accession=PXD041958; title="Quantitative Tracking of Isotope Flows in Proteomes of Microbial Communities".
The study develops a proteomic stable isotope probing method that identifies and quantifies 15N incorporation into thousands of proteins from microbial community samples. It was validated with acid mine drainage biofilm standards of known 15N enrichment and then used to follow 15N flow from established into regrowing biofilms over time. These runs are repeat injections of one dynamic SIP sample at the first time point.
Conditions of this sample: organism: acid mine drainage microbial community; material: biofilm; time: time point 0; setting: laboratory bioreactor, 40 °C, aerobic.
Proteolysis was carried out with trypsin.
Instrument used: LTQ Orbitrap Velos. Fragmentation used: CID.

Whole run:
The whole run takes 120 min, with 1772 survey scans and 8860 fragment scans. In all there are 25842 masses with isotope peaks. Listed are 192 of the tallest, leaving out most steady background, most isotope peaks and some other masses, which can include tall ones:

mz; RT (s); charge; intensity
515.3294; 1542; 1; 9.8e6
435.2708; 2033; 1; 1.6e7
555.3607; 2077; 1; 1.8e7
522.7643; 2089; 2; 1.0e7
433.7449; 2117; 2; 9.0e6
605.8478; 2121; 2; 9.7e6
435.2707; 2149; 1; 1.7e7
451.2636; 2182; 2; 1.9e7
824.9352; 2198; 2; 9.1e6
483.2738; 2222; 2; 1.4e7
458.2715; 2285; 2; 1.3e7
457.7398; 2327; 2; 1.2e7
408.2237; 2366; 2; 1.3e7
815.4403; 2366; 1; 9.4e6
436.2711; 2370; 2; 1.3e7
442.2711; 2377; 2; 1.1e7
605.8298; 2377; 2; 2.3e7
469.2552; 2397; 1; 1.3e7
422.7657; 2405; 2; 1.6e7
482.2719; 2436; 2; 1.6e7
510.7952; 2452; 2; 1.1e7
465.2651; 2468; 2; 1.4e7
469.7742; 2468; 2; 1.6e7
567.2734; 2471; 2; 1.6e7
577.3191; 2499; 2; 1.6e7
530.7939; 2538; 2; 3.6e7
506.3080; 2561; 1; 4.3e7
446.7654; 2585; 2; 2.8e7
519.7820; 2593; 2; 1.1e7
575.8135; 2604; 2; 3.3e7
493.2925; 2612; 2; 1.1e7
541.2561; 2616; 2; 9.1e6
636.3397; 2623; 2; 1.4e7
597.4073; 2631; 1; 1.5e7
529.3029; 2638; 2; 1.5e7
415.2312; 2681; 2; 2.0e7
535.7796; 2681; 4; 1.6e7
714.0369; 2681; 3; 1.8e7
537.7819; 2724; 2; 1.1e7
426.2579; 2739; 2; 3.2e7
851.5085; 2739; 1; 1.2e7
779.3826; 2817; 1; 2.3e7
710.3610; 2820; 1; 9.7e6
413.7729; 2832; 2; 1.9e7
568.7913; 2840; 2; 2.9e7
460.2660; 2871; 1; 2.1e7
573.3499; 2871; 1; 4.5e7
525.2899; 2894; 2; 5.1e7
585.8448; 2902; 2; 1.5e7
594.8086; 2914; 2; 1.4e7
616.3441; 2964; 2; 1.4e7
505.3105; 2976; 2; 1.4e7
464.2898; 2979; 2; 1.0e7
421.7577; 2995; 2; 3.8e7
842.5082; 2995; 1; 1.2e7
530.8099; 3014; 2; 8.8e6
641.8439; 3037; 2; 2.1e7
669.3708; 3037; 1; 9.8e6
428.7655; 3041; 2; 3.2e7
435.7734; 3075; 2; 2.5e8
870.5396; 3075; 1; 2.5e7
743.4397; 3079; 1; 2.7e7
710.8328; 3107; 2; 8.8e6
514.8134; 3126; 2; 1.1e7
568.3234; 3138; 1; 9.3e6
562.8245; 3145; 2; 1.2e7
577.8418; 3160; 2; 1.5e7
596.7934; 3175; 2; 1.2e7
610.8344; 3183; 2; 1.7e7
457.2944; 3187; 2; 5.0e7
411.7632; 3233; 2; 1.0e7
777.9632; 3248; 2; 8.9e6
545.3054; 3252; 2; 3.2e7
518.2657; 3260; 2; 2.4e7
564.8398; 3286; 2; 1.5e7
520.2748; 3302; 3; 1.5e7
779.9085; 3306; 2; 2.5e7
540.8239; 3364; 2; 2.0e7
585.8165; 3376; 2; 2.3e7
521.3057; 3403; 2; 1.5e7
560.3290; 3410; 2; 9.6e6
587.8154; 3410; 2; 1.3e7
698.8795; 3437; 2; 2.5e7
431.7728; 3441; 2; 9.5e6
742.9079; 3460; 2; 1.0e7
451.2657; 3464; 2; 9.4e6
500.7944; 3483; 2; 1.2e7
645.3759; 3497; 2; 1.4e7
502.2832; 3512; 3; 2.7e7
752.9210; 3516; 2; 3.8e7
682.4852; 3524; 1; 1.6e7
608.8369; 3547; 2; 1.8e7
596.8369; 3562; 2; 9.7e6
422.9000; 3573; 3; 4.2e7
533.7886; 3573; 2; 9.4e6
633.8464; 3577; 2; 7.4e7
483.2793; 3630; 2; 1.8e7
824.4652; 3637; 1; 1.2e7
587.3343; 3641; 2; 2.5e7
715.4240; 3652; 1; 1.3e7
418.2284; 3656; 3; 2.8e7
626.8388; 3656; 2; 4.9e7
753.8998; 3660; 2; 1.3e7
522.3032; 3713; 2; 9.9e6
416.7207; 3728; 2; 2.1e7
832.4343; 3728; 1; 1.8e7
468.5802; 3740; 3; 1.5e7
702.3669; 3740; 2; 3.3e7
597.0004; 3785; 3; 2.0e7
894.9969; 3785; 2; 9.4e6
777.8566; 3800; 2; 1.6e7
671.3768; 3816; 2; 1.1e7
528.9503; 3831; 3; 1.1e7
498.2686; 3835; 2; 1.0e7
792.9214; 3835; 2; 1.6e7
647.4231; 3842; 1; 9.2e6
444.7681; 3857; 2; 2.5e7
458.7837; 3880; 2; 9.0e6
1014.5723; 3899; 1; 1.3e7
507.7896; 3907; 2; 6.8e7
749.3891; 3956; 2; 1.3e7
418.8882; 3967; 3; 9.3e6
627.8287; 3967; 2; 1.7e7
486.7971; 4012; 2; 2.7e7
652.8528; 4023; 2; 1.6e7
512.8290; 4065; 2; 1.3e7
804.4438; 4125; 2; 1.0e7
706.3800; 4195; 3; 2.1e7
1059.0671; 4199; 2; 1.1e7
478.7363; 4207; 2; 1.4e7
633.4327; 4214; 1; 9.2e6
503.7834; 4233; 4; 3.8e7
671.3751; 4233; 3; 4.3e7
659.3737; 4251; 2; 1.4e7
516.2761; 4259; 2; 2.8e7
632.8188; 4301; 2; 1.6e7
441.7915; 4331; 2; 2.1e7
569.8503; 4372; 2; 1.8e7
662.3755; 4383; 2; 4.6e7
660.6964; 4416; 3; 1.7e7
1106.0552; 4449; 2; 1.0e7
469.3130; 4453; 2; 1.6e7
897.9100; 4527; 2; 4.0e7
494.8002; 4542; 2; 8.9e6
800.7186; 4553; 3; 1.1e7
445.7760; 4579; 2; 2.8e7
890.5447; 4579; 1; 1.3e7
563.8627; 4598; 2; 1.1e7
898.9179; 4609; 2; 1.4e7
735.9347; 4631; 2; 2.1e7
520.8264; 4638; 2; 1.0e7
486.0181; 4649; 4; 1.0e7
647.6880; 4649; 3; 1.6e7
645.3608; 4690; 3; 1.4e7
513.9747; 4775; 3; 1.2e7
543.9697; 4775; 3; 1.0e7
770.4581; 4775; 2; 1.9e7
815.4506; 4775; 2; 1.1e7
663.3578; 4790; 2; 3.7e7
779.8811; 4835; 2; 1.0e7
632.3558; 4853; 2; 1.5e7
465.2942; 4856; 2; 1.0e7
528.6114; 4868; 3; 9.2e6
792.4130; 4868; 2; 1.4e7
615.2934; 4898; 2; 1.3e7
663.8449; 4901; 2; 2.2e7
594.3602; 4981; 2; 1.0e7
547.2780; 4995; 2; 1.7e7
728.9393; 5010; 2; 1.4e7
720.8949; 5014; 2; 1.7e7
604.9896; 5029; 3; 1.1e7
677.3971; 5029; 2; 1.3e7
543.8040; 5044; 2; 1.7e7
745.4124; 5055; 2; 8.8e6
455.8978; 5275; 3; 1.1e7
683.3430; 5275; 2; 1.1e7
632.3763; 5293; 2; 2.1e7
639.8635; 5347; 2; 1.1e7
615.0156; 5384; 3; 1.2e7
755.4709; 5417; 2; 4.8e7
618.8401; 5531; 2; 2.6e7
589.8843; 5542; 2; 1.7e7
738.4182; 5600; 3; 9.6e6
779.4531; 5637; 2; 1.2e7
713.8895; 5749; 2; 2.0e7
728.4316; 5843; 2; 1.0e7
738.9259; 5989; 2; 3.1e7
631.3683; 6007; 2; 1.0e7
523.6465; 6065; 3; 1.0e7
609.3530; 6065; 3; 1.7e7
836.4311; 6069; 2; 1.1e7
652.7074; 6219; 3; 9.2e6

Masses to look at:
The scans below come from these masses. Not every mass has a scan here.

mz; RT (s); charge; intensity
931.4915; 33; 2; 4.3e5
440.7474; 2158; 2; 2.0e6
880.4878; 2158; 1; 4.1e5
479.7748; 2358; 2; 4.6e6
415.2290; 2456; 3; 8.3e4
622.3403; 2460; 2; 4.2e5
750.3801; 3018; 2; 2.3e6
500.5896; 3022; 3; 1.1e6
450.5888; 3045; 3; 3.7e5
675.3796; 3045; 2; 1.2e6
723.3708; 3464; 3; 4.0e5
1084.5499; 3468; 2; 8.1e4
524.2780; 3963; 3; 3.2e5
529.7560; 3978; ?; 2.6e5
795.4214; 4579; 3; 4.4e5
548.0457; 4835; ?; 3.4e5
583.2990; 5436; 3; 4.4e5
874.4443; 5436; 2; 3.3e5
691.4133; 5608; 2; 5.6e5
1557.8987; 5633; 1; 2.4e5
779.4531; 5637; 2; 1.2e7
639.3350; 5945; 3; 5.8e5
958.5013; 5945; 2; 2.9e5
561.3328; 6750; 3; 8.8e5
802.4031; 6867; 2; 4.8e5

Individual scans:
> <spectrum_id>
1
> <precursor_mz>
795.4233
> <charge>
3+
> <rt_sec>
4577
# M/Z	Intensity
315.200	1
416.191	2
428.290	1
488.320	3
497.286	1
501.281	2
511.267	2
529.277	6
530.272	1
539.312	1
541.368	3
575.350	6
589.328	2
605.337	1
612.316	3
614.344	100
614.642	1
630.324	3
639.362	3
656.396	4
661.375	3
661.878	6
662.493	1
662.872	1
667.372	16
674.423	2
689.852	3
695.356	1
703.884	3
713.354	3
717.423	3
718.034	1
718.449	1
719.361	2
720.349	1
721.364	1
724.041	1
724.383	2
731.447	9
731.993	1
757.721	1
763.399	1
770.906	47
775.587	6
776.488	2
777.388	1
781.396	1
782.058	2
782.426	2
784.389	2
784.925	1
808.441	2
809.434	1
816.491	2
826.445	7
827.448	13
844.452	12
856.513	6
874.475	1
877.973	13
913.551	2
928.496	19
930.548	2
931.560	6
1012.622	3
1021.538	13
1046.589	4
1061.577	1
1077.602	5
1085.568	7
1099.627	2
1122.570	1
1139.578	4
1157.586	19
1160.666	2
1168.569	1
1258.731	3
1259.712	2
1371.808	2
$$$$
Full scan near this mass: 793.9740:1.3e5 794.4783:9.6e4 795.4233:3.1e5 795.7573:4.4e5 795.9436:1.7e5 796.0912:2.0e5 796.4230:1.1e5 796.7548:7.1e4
Proposed peptide: ITGAWTTLPTDPRENTASIALR (high)
Labelled peaks:
| m/z | ion |
|---|---|
| 416.191 | int TGAW |
| 501.281 | a5 |
| 511.267 | b5-H2O |
| 529.277 | b5 |
| 605.337 | y11-H2O++ |
| 612.316 | b6-H2O |
| 614.344 | y11++ |
| 630.324 | b6 |
| 713.354 | b7-H2O |
| 731.447 | y7 |
| 770.906 | y14++ |
| 826.445 | b8-H2O |
| 827.448 | y15++ |
| 844.452 | b8 |
| 877.973 | y16++ |
| 928.496 | y17++ |
| 1021.538 | y18++ |
| 1085.568 | y20++ |
| 1139.578 | b11-H2O |
| 1157.586 | b11 |

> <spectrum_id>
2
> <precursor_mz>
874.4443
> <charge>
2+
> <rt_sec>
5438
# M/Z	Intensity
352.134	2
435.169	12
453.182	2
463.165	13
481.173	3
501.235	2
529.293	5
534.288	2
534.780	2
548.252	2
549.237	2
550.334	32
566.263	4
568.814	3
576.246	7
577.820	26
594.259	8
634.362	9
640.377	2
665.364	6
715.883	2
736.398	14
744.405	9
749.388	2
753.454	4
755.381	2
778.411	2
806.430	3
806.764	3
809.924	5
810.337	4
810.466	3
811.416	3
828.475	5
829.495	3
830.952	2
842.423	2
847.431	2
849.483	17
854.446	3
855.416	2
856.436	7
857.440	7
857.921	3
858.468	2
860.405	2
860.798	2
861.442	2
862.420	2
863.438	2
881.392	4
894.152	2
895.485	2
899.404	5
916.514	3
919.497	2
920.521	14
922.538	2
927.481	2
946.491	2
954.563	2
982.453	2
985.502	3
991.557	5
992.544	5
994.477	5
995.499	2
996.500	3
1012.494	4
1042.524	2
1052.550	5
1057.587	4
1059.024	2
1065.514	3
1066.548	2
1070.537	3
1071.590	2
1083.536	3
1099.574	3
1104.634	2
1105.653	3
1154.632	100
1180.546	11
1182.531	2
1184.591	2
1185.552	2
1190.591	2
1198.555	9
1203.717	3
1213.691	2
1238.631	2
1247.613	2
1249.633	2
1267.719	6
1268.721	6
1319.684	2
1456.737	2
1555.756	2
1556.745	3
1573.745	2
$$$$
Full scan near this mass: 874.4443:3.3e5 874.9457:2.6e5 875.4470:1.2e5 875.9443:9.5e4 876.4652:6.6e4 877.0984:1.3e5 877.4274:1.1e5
Proposed peptide: EMGYLPHALAN[Deamidated]YLVR (very high)
Labelled peaks:
| m/z | ion |
|---|---|
| 352.134 | int MGY |
| 453.182 | a4 |
| 463.165 | b4-H2O |
| 481.173 | b4 |
| 529.293 | y9++ |
| 550.334 | y4 |
| 566.263 | a5 |
| 576.246 | b5-H2O |
| 577.820 | y10++ |
| 594.259 | b5 |
| 634.362 | y11++ |
| 665.364 | y5 |
| 736.398 | y6 |
| 744.405 | y13++ |
| 809.924 | y14++ |
| 849.483 | y7 |
| 881.392 | b8-H2O |
| 899.404 | b8 |
| 920.521 | y8 |
| 994.477 | b9-H2O |
| 1012.494 | b9 |
| 1057.587 | y9 |
| 1065.514 | b10-H2O |
| 1083.536 | b10 |
| 1154.632 | y10 |
| 1180.546 | b11-H2O |
| 1198.555 | b11 |
| 1267.719 | y11 |
| 1268.721 | y11 isotope |
| 1555.756 | b14-H2O |
| 1556.745 | b14-NH3 |

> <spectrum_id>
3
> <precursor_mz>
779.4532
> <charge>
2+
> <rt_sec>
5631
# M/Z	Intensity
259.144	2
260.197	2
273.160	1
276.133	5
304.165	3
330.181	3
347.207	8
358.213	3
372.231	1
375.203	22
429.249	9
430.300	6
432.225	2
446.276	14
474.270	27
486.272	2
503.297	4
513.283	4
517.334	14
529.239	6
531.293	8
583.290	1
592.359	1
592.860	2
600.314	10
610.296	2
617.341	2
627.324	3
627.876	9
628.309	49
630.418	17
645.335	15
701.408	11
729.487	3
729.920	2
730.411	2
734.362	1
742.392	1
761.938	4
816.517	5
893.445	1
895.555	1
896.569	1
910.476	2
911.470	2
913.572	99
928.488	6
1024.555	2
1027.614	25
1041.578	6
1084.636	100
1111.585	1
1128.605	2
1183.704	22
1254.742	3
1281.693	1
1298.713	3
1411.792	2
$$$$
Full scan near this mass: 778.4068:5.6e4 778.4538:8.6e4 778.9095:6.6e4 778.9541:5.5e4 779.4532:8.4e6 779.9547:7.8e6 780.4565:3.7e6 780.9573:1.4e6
Proposed peptide: VGFAVGNPSVLSGLLK (very high)
Labelled peaks:
| m/z | ion |
|---|---|
| 260.197 | y2 |
| 276.133 | int GFA |
| 304.165 | b3 |
| 347.207 | a4 |
| 375.203 | b4 |
| 430.300 | y4 |
| 446.276 | a5 |
| 474.270 | b5 |
| 503.297 | a6 |
| 513.283 | b6-H2O |
| 517.334 | y5 |
| 531.293 | b6 |
| 592.359 | y12++ |
| 592.860 | y12++ isotope |
| 617.341 | a7 |
| 627.324 | b7-H2O |
| 627.876 | y13++ |
| 628.309 | b7-NH3 |
| 630.418 | y6 |
| 645.335 | b7 |
| 701.408 | y14++ |
| 729.487 | y7 |
| 729.920 | y15++ |
| 742.392 | b8 |
| 816.517 | y8 |
| 895.555 | y9-H2O |
| 910.476 | b10-H2O |
| 911.470 | b10-NH3 |
| 913.572 | y9 |
| 928.488 | b10 |
| 1024.555 | b11-NH3 |
| 1027.614 | y10 |
| 1041.578 | b11 |
| 1084.636 | y11 |
| 1111.585 | b12-NH3 |
| 1128.605 | b12 |
| 1183.704 | y12 |
| 1254.742 | y13 |
| 1281.693 | b14-NH3 |
| 1298.713 | b14 |
| 1411.792 | b15 |

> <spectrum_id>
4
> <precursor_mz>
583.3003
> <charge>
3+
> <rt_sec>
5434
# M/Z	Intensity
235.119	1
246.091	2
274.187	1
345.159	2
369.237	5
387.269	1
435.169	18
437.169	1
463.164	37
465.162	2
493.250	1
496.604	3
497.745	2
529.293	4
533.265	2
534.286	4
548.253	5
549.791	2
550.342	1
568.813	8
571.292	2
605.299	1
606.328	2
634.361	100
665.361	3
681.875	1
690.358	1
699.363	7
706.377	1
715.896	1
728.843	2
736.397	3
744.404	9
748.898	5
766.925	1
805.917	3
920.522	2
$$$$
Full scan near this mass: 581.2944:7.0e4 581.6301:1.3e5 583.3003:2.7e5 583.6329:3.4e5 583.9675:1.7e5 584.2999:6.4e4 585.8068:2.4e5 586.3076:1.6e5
The same neutral mass as scan 2, in a different charge state and at about the same time. The peaks in common include scan 2's y4, y5, y6, y8, y9++, y11++ and y13++.
Proposed peptide: EMGYLPHALAN[Deamidated]YLVR (very high)
Labelled peaks:
| m/z | ion |
|---|---|
| 235.119 | int PH |
| 274.187 | y2 |
| 387.269 | y3 |
| 463.164 | b4-H2O |
| 496.604 | y13+++ |
| 497.745 | b9-H2O++ |
| 529.293 | y9++ |
| 533.265 | b10-H2O++ |
| 550.342 | y4 |
| 605.299 | int PHALAN[Deamidated] |
| 634.361 | y11++ |
| 665.361 | y5 |
| 715.896 | y12++ |
| 728.843 | b13-H2O++ |
| 736.397 | y6 |
| 744.404 | y13++ |
| 920.522 | y8 |

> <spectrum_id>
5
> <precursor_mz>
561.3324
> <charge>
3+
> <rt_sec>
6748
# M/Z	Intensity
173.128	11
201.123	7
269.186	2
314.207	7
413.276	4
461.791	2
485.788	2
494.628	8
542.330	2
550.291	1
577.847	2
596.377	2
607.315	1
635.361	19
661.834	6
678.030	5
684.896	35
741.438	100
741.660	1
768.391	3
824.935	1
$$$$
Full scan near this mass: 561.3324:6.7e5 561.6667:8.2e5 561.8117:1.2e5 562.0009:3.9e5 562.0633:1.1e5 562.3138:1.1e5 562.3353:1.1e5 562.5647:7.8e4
Proposed peptide: SLLVDALSLIAGQ[Deamidated]KPR (moderate)
Labelled peaks:
| m/z | ion |
|---|---|
| 173.128 | a2 |
| 201.123 | b2 |
| 314.207 | b3 |
| 413.276 | b4 |
| 485.788 | y9++ |
| 494.628 | y14+++ |
| 542.330 | y10++ |
| 577.847 | y11++ |
| 635.361 | y12++ |
| 684.896 | y13++ |
| 741.438 | y14++ |

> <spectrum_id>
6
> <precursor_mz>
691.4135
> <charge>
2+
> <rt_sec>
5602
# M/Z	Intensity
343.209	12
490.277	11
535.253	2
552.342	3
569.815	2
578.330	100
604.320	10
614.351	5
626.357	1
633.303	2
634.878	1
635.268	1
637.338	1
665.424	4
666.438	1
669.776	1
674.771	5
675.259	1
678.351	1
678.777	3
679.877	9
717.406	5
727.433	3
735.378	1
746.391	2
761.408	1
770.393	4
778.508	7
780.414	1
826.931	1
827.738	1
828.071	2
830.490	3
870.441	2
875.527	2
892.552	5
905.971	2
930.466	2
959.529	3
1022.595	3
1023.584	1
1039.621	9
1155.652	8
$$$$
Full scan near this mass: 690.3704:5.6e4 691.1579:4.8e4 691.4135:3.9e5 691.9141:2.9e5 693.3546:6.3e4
Proposed peptide: ILPVEILNFPAR (very high)
Labelled peaks:
| m/z | ion |
|---|---|
| 343.209 | y3 |
| 490.277 | y4 |
| 552.342 | b5 |
| 569.815 | y10-NH3++ |
| 578.330 | y10++ |
| 604.320 | y5 |
| 626.357 | y11-NH3++ |
| 634.878 | y11++ |
| 665.424 | b6 |
| 717.406 | y6 |
| 778.508 | b7 |
| 830.490 | y7 |
| 875.527 | b8-NH3 |
| 892.552 | b8 |
| 959.529 | y8 |
| 1022.595 | b9-NH3 |
| 1039.621 | b9 |
| 1155.652 | y10 |

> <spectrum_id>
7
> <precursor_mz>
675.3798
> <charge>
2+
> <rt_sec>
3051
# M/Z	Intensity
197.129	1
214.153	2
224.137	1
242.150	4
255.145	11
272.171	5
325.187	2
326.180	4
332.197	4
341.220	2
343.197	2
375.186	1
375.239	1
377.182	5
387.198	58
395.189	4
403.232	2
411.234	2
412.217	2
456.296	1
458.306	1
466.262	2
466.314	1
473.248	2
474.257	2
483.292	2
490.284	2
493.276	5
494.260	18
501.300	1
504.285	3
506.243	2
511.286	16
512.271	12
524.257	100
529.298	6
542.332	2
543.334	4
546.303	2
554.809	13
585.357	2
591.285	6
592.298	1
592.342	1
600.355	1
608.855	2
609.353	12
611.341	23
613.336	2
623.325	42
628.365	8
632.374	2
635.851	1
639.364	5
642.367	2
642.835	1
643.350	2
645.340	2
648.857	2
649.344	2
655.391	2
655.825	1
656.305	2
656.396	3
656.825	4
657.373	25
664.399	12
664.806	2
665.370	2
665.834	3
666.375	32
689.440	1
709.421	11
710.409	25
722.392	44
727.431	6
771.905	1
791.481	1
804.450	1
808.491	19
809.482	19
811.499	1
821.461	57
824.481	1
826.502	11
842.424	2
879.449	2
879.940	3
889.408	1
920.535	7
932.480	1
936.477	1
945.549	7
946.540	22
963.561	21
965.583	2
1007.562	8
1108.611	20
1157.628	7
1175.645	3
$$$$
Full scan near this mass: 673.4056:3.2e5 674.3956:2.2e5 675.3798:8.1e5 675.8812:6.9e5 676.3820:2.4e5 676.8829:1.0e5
Proposed peptide: QITSVVVVHPDR (very high)
Labelled peaks:
| m/z | ion |
|---|---|
| 214.153 | a2 |
| 224.137 | b2-H2O |
| 242.150 | b2 |
| 325.187 | b3-H2O |
| 343.197 | b3 |
| 387.198 | y3 |
| 411.234 | y7++ |
| 412.217 | b4-H2O |
| 501.300 | a5 |
| 504.285 | y9++ |
| 506.243 | y4-H2O |
| 511.286 | b5-H2O |
| 512.271 | b5-NH3 |
| 524.257 | y4 |
| 529.298 | b5 |
| 554.809 | y10++ |
| 623.325 | y5 |
| 628.365 | b6 |
| 666.375 | p-H2O++ |
| 709.421 | b7-H2O |
| 710.409 | b7-NH3 |
| 722.392 | y6 |
| 727.431 | b7 |
| 808.491 | b8-H2O |
| 809.482 | b8-NH3 |
| 821.461 | y7 |
| 826.502 | b8 |
| 920.535 | y8 |
| 945.549 | b9-H2O |
| 946.540 | b9-NH3 |
| 963.561 | b9 |
| 1007.562 | y9 |
| 1108.611 | y10 |
| 1157.628 | b11-H2O |
| 1175.645 | b11 |

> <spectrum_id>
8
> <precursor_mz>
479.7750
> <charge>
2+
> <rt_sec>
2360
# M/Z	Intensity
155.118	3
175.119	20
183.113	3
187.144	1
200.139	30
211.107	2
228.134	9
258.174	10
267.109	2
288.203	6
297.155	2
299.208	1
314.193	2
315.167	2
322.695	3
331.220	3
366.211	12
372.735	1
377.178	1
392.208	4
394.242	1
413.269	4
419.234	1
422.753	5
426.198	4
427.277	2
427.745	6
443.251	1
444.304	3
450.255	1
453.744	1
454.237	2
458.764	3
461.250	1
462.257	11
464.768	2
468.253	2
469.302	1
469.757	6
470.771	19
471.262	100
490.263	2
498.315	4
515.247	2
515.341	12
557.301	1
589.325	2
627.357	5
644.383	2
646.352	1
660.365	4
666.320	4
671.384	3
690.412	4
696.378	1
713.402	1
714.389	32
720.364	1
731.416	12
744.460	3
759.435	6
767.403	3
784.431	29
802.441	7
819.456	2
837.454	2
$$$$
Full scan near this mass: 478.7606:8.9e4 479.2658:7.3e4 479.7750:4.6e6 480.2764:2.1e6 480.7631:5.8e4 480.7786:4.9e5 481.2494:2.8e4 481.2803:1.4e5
Proposed peptide: NISEAIRR (very high)
Labelled peaks:
| m/z | ion |
|---|---|
| 175.119 | y1 |
| 200.139 | a2 |
| 211.107 | b2-NH3 |
| 228.134 | b2 |
| 258.174 | y4++ |
| 297.155 | b3-H2O |
| 314.193 | y2-NH3 |
| 315.167 | b3 |
| 322.695 | y5++ |
| 331.220 | y2 |
| 366.211 | y6++ |
| 422.753 | y7++ |
| 426.198 | b4-H2O |
| 427.277 | y3-NH3 |
| 444.304 | y3 |
| 470.771 | p-H2O++ |
| 471.262 | p-NH3++ |
| 498.315 | y4-NH3 |
| 515.247 | b5 |
| 515.341 | y4 |
| 627.357 | y5-NH3 |
| 644.383 | y5 |
| 713.402 | y6-H2O |
| 714.389 | y6-NH3 |
| 731.416 | y6 |
| 767.403 | b7-NH3 |
| 784.431 | b7 |

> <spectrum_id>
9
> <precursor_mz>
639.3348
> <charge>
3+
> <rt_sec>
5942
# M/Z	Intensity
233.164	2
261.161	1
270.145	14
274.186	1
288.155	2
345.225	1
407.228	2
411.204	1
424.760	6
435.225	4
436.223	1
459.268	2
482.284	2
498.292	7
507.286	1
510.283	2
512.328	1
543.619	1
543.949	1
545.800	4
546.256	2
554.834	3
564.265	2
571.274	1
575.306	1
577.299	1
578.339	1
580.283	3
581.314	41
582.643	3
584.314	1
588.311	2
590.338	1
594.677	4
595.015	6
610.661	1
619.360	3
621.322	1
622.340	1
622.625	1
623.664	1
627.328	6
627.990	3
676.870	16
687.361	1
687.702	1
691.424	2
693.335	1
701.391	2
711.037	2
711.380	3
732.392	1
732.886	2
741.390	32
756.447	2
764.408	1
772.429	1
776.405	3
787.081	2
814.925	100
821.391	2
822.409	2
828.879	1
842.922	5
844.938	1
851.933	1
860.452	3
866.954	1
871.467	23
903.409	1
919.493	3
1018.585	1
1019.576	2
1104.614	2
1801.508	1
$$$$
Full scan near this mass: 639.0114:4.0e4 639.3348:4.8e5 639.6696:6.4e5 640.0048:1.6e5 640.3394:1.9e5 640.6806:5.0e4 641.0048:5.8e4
Proposed peptide: SSIFQ[Deamidated]DEIFGPVLGIHR (very high)
Labelled peaks:
| m/z | ion |
|---|---|
| 233.164 | int IF-CO |
| 261.161 | int IF |
| 270.145 | b3-H2O |
| 288.155 | b3 |
| 407.228 | a4 |
| 424.760 | y8++ |
| 435.225 | b4 |
| 482.284 | y4 |
| 498.292 | y9++ |
| 543.619 | y14+++ |
| 543.949 | y14+++ isotope |
| 546.256 | b5-H2O |
| 554.834 | y10++ |
| 564.265 | b5 |
| 578.339 | y5-NH3 |
| 581.314 | y15+++ |
| 619.360 | y11++ |
| 676.870 | y12++ |
| 732.392 | y13-H2O++ |
| 741.390 | y13++ |
| 814.925 | y14++ |
| 871.467 | y15++ |
| 903.409 | b8-H2O |

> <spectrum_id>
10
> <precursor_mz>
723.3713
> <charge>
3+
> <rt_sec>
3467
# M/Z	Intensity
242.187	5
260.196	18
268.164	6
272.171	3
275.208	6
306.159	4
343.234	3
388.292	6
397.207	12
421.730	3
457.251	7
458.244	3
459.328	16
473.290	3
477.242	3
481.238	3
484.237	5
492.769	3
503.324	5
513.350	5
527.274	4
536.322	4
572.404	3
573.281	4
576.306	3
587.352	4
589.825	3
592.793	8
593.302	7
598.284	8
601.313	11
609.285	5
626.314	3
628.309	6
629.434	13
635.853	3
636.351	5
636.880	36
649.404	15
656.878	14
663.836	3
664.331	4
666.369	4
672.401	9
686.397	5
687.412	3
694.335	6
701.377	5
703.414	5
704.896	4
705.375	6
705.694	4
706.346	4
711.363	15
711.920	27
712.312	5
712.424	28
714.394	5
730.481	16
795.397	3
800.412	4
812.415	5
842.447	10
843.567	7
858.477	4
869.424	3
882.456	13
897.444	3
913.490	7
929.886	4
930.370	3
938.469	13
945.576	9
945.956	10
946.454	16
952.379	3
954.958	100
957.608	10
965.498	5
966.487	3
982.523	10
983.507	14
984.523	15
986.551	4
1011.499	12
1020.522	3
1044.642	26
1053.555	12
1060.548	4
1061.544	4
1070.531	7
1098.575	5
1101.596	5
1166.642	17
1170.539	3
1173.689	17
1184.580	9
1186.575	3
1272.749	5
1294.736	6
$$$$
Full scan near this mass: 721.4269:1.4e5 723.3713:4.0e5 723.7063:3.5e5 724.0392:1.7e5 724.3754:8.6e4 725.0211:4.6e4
Proposed peptide: MRQLAIEAANSTYSEKDLK (very high)
Labelled peaks:
| m/z | ion |
|---|---|
| 242.187 | y2-H2O |
| 260.196 | y2 |
| 421.730 | b7++ |
| 457.251 | b8++ |
| 492.769 | b9++ |
| 503.324 | y4 |
| 592.793 | y10++ |
| 593.302 | b11++ |
| 628.309 | y11++ |
| 663.836 | y12++ |
| 701.377 | y6-H2O |
| 842.447 | b7 |
| 882.456 | y7 |
| 897.444 | b16++ |
| 913.490 | b8 |
| 945.956 | b17-H2O++ |
| 946.454 | b17-NH3++ |
| 954.958 | b17++ |
| 965.498 | y8-H2O |
| 966.487 | y8-NH3 |
| 983.507 | y8 |
| 984.523 | b9 |
| 1011.499 | b18++ |
| 1070.531 | y9 |
| 1098.575 | b10 |
| 1184.580 | y10 |

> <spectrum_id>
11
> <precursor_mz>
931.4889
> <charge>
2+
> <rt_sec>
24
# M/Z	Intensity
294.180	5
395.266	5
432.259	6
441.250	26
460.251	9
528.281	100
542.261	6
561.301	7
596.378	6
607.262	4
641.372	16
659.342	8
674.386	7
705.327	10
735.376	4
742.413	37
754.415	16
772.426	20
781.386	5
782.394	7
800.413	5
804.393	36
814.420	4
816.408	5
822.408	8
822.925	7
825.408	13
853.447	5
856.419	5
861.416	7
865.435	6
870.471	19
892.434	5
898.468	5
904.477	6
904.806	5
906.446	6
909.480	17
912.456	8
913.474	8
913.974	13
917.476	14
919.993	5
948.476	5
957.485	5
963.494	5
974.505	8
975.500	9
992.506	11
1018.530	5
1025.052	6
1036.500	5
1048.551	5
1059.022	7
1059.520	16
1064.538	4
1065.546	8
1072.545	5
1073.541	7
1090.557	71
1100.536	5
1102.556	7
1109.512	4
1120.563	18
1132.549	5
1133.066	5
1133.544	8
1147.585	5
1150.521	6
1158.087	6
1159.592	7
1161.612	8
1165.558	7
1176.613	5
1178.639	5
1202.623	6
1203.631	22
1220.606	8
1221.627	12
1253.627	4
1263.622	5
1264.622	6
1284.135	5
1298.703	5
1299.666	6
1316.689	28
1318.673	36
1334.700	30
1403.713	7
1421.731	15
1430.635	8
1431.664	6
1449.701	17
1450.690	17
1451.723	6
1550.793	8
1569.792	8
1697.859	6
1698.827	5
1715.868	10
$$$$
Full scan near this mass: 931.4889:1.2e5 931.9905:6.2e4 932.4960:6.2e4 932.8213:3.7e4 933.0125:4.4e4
Proposed peptide: VLSIMDLYGQTLSFFK (very high)
Labelled peaks:
| m/z | ion |
|---|---|
| 294.180 | y2 |
| 395.266 | b4-H2O |
| 441.250 | y3 |
| 528.281 | y4 |
| 641.372 | y5 |
| 659.342 | b6 |
| 742.413 | y6 |
| 754.415 | b7-H2O |
| 772.426 | b7 |
| 816.408 | y14-H2O++ |
| 825.408 | y14++ |
| 853.447 | y7-NH3 |
| 870.471 | y7 |
| 909.480 | y8-H2O |
| 917.476 | b8-H2O |
| 974.505 | b9-H2O |
| 975.500 | b9-H2O isotope |
| 992.506 | b9 |
| 1072.545 | y9-H2O |
| 1073.541 | y9-NH3 |
| 1090.557 | y9 |
| 1102.556 | b10-H2O |
| 1120.563 | b10 |
| 1203.631 | y10 |
| 1221.627 | b11 |
| 1316.689 | b12-H2O |
| 1318.673 | y11 |
| 1334.700 | b12 |
| 1403.713 | b13-H2O |
| 1421.731 | b13 |
| 1449.701 | y12 |
| 1550.793 | b14-H2O |
| 1697.859 | b15-H2O |
| 1698.827 | b15-NH3 |
| 1715.868 | b15 |

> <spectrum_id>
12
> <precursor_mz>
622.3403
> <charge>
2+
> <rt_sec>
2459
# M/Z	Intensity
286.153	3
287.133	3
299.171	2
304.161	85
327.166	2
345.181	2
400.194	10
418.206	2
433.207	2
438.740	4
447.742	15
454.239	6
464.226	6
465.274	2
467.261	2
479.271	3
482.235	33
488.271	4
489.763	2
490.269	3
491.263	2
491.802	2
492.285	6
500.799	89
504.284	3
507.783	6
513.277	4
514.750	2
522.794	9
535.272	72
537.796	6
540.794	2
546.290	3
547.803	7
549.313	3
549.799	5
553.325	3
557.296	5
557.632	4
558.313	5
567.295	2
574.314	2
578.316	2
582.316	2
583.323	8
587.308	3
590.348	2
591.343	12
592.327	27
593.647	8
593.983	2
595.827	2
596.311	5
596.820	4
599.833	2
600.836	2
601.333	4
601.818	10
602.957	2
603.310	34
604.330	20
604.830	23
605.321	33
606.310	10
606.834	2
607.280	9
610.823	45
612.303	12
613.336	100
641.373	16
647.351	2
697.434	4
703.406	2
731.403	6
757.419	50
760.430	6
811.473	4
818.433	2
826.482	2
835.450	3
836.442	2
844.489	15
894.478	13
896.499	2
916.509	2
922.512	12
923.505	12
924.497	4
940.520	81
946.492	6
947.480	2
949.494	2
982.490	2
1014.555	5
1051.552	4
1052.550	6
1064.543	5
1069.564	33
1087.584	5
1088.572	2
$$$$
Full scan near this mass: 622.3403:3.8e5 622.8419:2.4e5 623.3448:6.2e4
Proposed peptide: AGDRLKGLEER (very high)
Labelled peaks:
| m/z | ion |
|---|---|
| 286.153 | y2-H2O |
| 287.133 | y2-NH3 |
| 304.161 | y2 |
| 400.194 | b4 |
| 433.207 | y3 |
| 492.285 | y8-NH3++ |
| 500.799 | y8++ |
| 513.277 | b5 |
| 546.290 | y4 |
| 549.799 | y9-NH3++ |
| 558.313 | y9++ |
| 603.310 | y5 |
| 613.336 | p-H2O++ |
| 641.373 | b6 |
| 731.403 | y6 |
| 811.473 | b8 |
| 826.482 | y7-H2O |
| 844.489 | y7 |
| 922.512 | b9-H2O |
| 940.520 | b9 |
| 1051.552 | b10-H2O |
| 1069.564 | b10 |

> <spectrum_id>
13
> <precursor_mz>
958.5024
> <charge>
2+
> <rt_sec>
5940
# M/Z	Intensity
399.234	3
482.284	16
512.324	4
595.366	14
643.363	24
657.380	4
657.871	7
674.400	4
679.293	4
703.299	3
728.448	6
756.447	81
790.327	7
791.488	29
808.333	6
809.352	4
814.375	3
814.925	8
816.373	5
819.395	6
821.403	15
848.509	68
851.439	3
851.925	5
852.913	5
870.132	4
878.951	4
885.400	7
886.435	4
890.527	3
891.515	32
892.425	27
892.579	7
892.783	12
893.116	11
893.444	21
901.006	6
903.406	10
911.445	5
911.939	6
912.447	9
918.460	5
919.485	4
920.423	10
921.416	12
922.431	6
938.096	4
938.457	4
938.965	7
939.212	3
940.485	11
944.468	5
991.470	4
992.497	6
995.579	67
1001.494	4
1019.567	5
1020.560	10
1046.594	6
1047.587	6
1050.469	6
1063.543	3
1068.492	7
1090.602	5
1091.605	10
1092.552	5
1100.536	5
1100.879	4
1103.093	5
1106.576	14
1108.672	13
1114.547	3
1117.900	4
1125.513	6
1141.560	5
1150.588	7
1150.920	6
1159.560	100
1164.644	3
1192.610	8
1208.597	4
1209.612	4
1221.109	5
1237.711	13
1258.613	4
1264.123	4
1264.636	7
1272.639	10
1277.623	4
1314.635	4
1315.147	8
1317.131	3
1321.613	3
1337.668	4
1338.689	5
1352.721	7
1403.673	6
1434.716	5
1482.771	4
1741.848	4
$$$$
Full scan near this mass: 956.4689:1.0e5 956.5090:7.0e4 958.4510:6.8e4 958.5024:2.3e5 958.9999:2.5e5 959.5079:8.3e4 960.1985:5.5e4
Proposed peptide: SSIFQ[Deamidated]DEIFGPVLGIHR (very high)
Labelled peaks:
| m/z | ion |
|---|---|
| 482.284 | y4 |
| 595.366 | y5 |
| 679.293 | b6 |
| 790.327 | b7-H2O |
| 791.488 | y7 |
| 808.333 | b7 |
| 814.925 | y14++ |
| 848.509 | y8 |
| 903.406 | b8-H2O |
| 921.416 | b8 |
| 995.579 | y9 |
| 1050.469 | b9-H2O |
| 1068.492 | b9 |
| 1108.672 | y10 |
| 1125.513 | b10 |
| 1237.711 | y11 |
| 1321.613 | b12 |
| 1352.721 | y12 |
| 1434.716 | b13 |

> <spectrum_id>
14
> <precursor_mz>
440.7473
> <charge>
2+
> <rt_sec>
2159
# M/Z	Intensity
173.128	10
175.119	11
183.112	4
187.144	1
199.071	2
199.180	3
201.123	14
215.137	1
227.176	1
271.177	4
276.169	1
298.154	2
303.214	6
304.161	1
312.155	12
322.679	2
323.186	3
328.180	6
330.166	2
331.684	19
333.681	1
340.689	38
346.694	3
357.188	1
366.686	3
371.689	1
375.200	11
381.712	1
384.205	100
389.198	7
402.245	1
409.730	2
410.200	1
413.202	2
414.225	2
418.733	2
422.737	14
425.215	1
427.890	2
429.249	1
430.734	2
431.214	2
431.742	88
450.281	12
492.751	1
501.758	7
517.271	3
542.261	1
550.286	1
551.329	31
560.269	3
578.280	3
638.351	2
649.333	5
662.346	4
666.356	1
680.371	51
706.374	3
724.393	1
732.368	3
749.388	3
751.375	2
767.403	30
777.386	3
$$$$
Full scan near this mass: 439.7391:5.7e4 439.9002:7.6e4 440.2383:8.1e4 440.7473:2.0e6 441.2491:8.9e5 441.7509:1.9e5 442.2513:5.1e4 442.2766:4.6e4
Proposed peptide: ISETFKR (very high)
Labelled peaks:
| m/z | ion |
|---|---|
| 173.128 | a2 |
| 175.119 | y1 |
| 183.112 | b2-H2O |
| 201.123 | b2 |
| 276.169 | y4++ |
| 303.214 | y2 |
| 312.155 | b3-H2O |
| 330.166 | b3 |
| 331.684 | y5-H2O++ |
| 340.689 | y5++ |
| 375.200 | y6-H2O++ |
| 384.205 | y6++ |
| 413.202 | b4-H2O |
| 431.214 | b4 |
| 431.742 | p-H2O++ |
| 450.281 | y3 |
| 550.286 | a5 |
| 551.329 | y4 |
| 560.269 | b5-H2O |
| 578.280 | b5 |
| 680.371 | y5 |
| 706.374 | b6 |
| 749.388 | y6-H2O |
| 767.403 | y6 |

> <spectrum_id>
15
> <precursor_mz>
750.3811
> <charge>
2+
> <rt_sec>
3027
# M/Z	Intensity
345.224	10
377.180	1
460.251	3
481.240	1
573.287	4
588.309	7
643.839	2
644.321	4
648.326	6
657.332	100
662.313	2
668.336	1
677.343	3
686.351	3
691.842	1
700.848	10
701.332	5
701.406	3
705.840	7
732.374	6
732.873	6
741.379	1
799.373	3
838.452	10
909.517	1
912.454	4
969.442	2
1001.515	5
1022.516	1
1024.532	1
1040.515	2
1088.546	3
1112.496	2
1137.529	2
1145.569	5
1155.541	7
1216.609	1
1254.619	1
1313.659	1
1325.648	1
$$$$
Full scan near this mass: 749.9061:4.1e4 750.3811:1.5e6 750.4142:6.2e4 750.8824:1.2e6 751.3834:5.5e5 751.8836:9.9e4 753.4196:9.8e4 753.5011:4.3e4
Proposed peptide: VSPAGSYHIQDVAR (very high)
Labelled peaks:
| m/z | ion |
|---|---|
| 345.224 | y3 |
| 460.251 | y4 |
| 481.240 | b6-H2O |
| 573.287 | y10++ |
| 588.309 | y5 |
| 648.326 | y12-H2O++ |
| 657.332 | y12++ |
| 662.313 | b7 |
| 691.842 | y13-H2O++ |
| 700.848 | y13++ |
| 741.379 | p-H2O++ |
| 799.373 | b8 |
| 838.452 | y7 |
| 912.454 | b9 |
| 1001.515 | y8 |
| 1040.515 | b10 |
| 1088.546 | y9 |
| 1137.529 | b11-H2O |
| 1145.569 | y10 |
| 1155.541 | b11 |
| 1216.609 | y11 |
| 1254.619 | b12 |
| 1313.659 | y12 |
| 1325.648 | b13 |

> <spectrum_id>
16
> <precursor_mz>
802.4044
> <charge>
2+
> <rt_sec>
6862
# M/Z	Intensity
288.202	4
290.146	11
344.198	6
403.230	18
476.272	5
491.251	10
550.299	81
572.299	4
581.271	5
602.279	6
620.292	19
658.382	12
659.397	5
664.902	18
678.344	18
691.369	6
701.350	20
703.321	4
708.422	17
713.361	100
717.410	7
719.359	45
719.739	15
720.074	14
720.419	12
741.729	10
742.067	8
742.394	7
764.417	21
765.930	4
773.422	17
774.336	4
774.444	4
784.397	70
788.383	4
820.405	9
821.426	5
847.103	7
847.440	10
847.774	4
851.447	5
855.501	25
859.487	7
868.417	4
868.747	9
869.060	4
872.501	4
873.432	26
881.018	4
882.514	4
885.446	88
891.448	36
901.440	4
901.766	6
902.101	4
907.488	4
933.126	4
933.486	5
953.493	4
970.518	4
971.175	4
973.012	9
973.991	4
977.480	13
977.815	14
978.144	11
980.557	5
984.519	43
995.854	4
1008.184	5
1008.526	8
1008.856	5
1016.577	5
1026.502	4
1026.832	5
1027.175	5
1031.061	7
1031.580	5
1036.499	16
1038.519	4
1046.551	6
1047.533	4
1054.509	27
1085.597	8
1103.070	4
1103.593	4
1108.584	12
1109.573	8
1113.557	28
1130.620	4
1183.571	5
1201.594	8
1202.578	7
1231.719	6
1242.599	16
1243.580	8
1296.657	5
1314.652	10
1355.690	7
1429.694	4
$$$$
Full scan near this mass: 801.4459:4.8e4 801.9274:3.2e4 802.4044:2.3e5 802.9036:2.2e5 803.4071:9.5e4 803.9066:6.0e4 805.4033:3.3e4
Proposed peptide: FTLEEVTAYFLDR (very high)
Labelled peaks:
| m/z | ion |
|---|---|
| 290.146 | y2 |
| 344.198 | b3-H2O |
| 403.230 | y3 |
| 491.251 | b4 |
| 550.299 | y4 |
| 602.279 | b5-H2O |
| 620.292 | b5 |
| 678.344 | y11++ |
| 691.369 | a6 |
| 701.350 | b6-H2O |
| 713.361 | y5 |
| 719.359 | b6 |
| 784.397 | y6 |
| 820.405 | b7 |
| 868.417 | y7-NH3 |
| 873.432 | b8-H2O |
| 885.446 | y7 |
| 891.448 | b8 |
| 984.519 | y8 |
| 1036.499 | b9-H2O |
| 1054.509 | b9 |
| 1113.557 | y9 |
| 1183.571 | b10-H2O |
| 1242.599 | y10 |
| 1296.657 | b11-H2O |
| 1314.652 | b11 |
| 1355.690 | y11 |
| 1429.694 | b12 |

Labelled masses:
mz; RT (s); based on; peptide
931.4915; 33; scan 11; VLSIMDLYGQTLSFFK
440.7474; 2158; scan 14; ISETFKR
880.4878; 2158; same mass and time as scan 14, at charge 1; ISETFKR
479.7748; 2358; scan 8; NISEAIRR
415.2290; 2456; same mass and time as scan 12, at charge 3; AGDRLKGLEER
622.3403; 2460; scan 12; AGDRLKGLEER
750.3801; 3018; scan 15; VSPAGSYHIQDVAR
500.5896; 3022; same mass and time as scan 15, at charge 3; VSPAGSYHIQDVAR
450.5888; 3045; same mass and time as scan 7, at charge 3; QITSVVVVHPDR
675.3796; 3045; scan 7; QITSVVVVHPDR
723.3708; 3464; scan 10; MRQLAIEAANSTYSEKDLK
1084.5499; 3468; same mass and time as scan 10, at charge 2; MRQLAIEAANSTYSEKDLK
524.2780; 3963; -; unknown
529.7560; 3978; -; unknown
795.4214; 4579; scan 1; ITGAWTTLPTDPRENTASIALR
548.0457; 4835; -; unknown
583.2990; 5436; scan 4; EMGYLPHALAN[Deamidated]YLVR
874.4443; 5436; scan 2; EMGYLPHALAN[Deamidated]YLVR
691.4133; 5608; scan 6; ILPVEILNFPAR
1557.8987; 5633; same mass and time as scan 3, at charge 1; VGFAVGNPSVLSGLLK
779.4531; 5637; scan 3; VGFAVGNPSVLSGLLK
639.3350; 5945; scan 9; SSIFQ[Deamidated]DEIFGPVLGIHR
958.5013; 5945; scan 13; SSIFQ[Deamidated]DEIFGPVLGIHR
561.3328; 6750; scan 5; SLLVDALSLIAGQ[Deamidated]KPR (uncertain)
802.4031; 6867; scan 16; FTLEEVTAYFLDR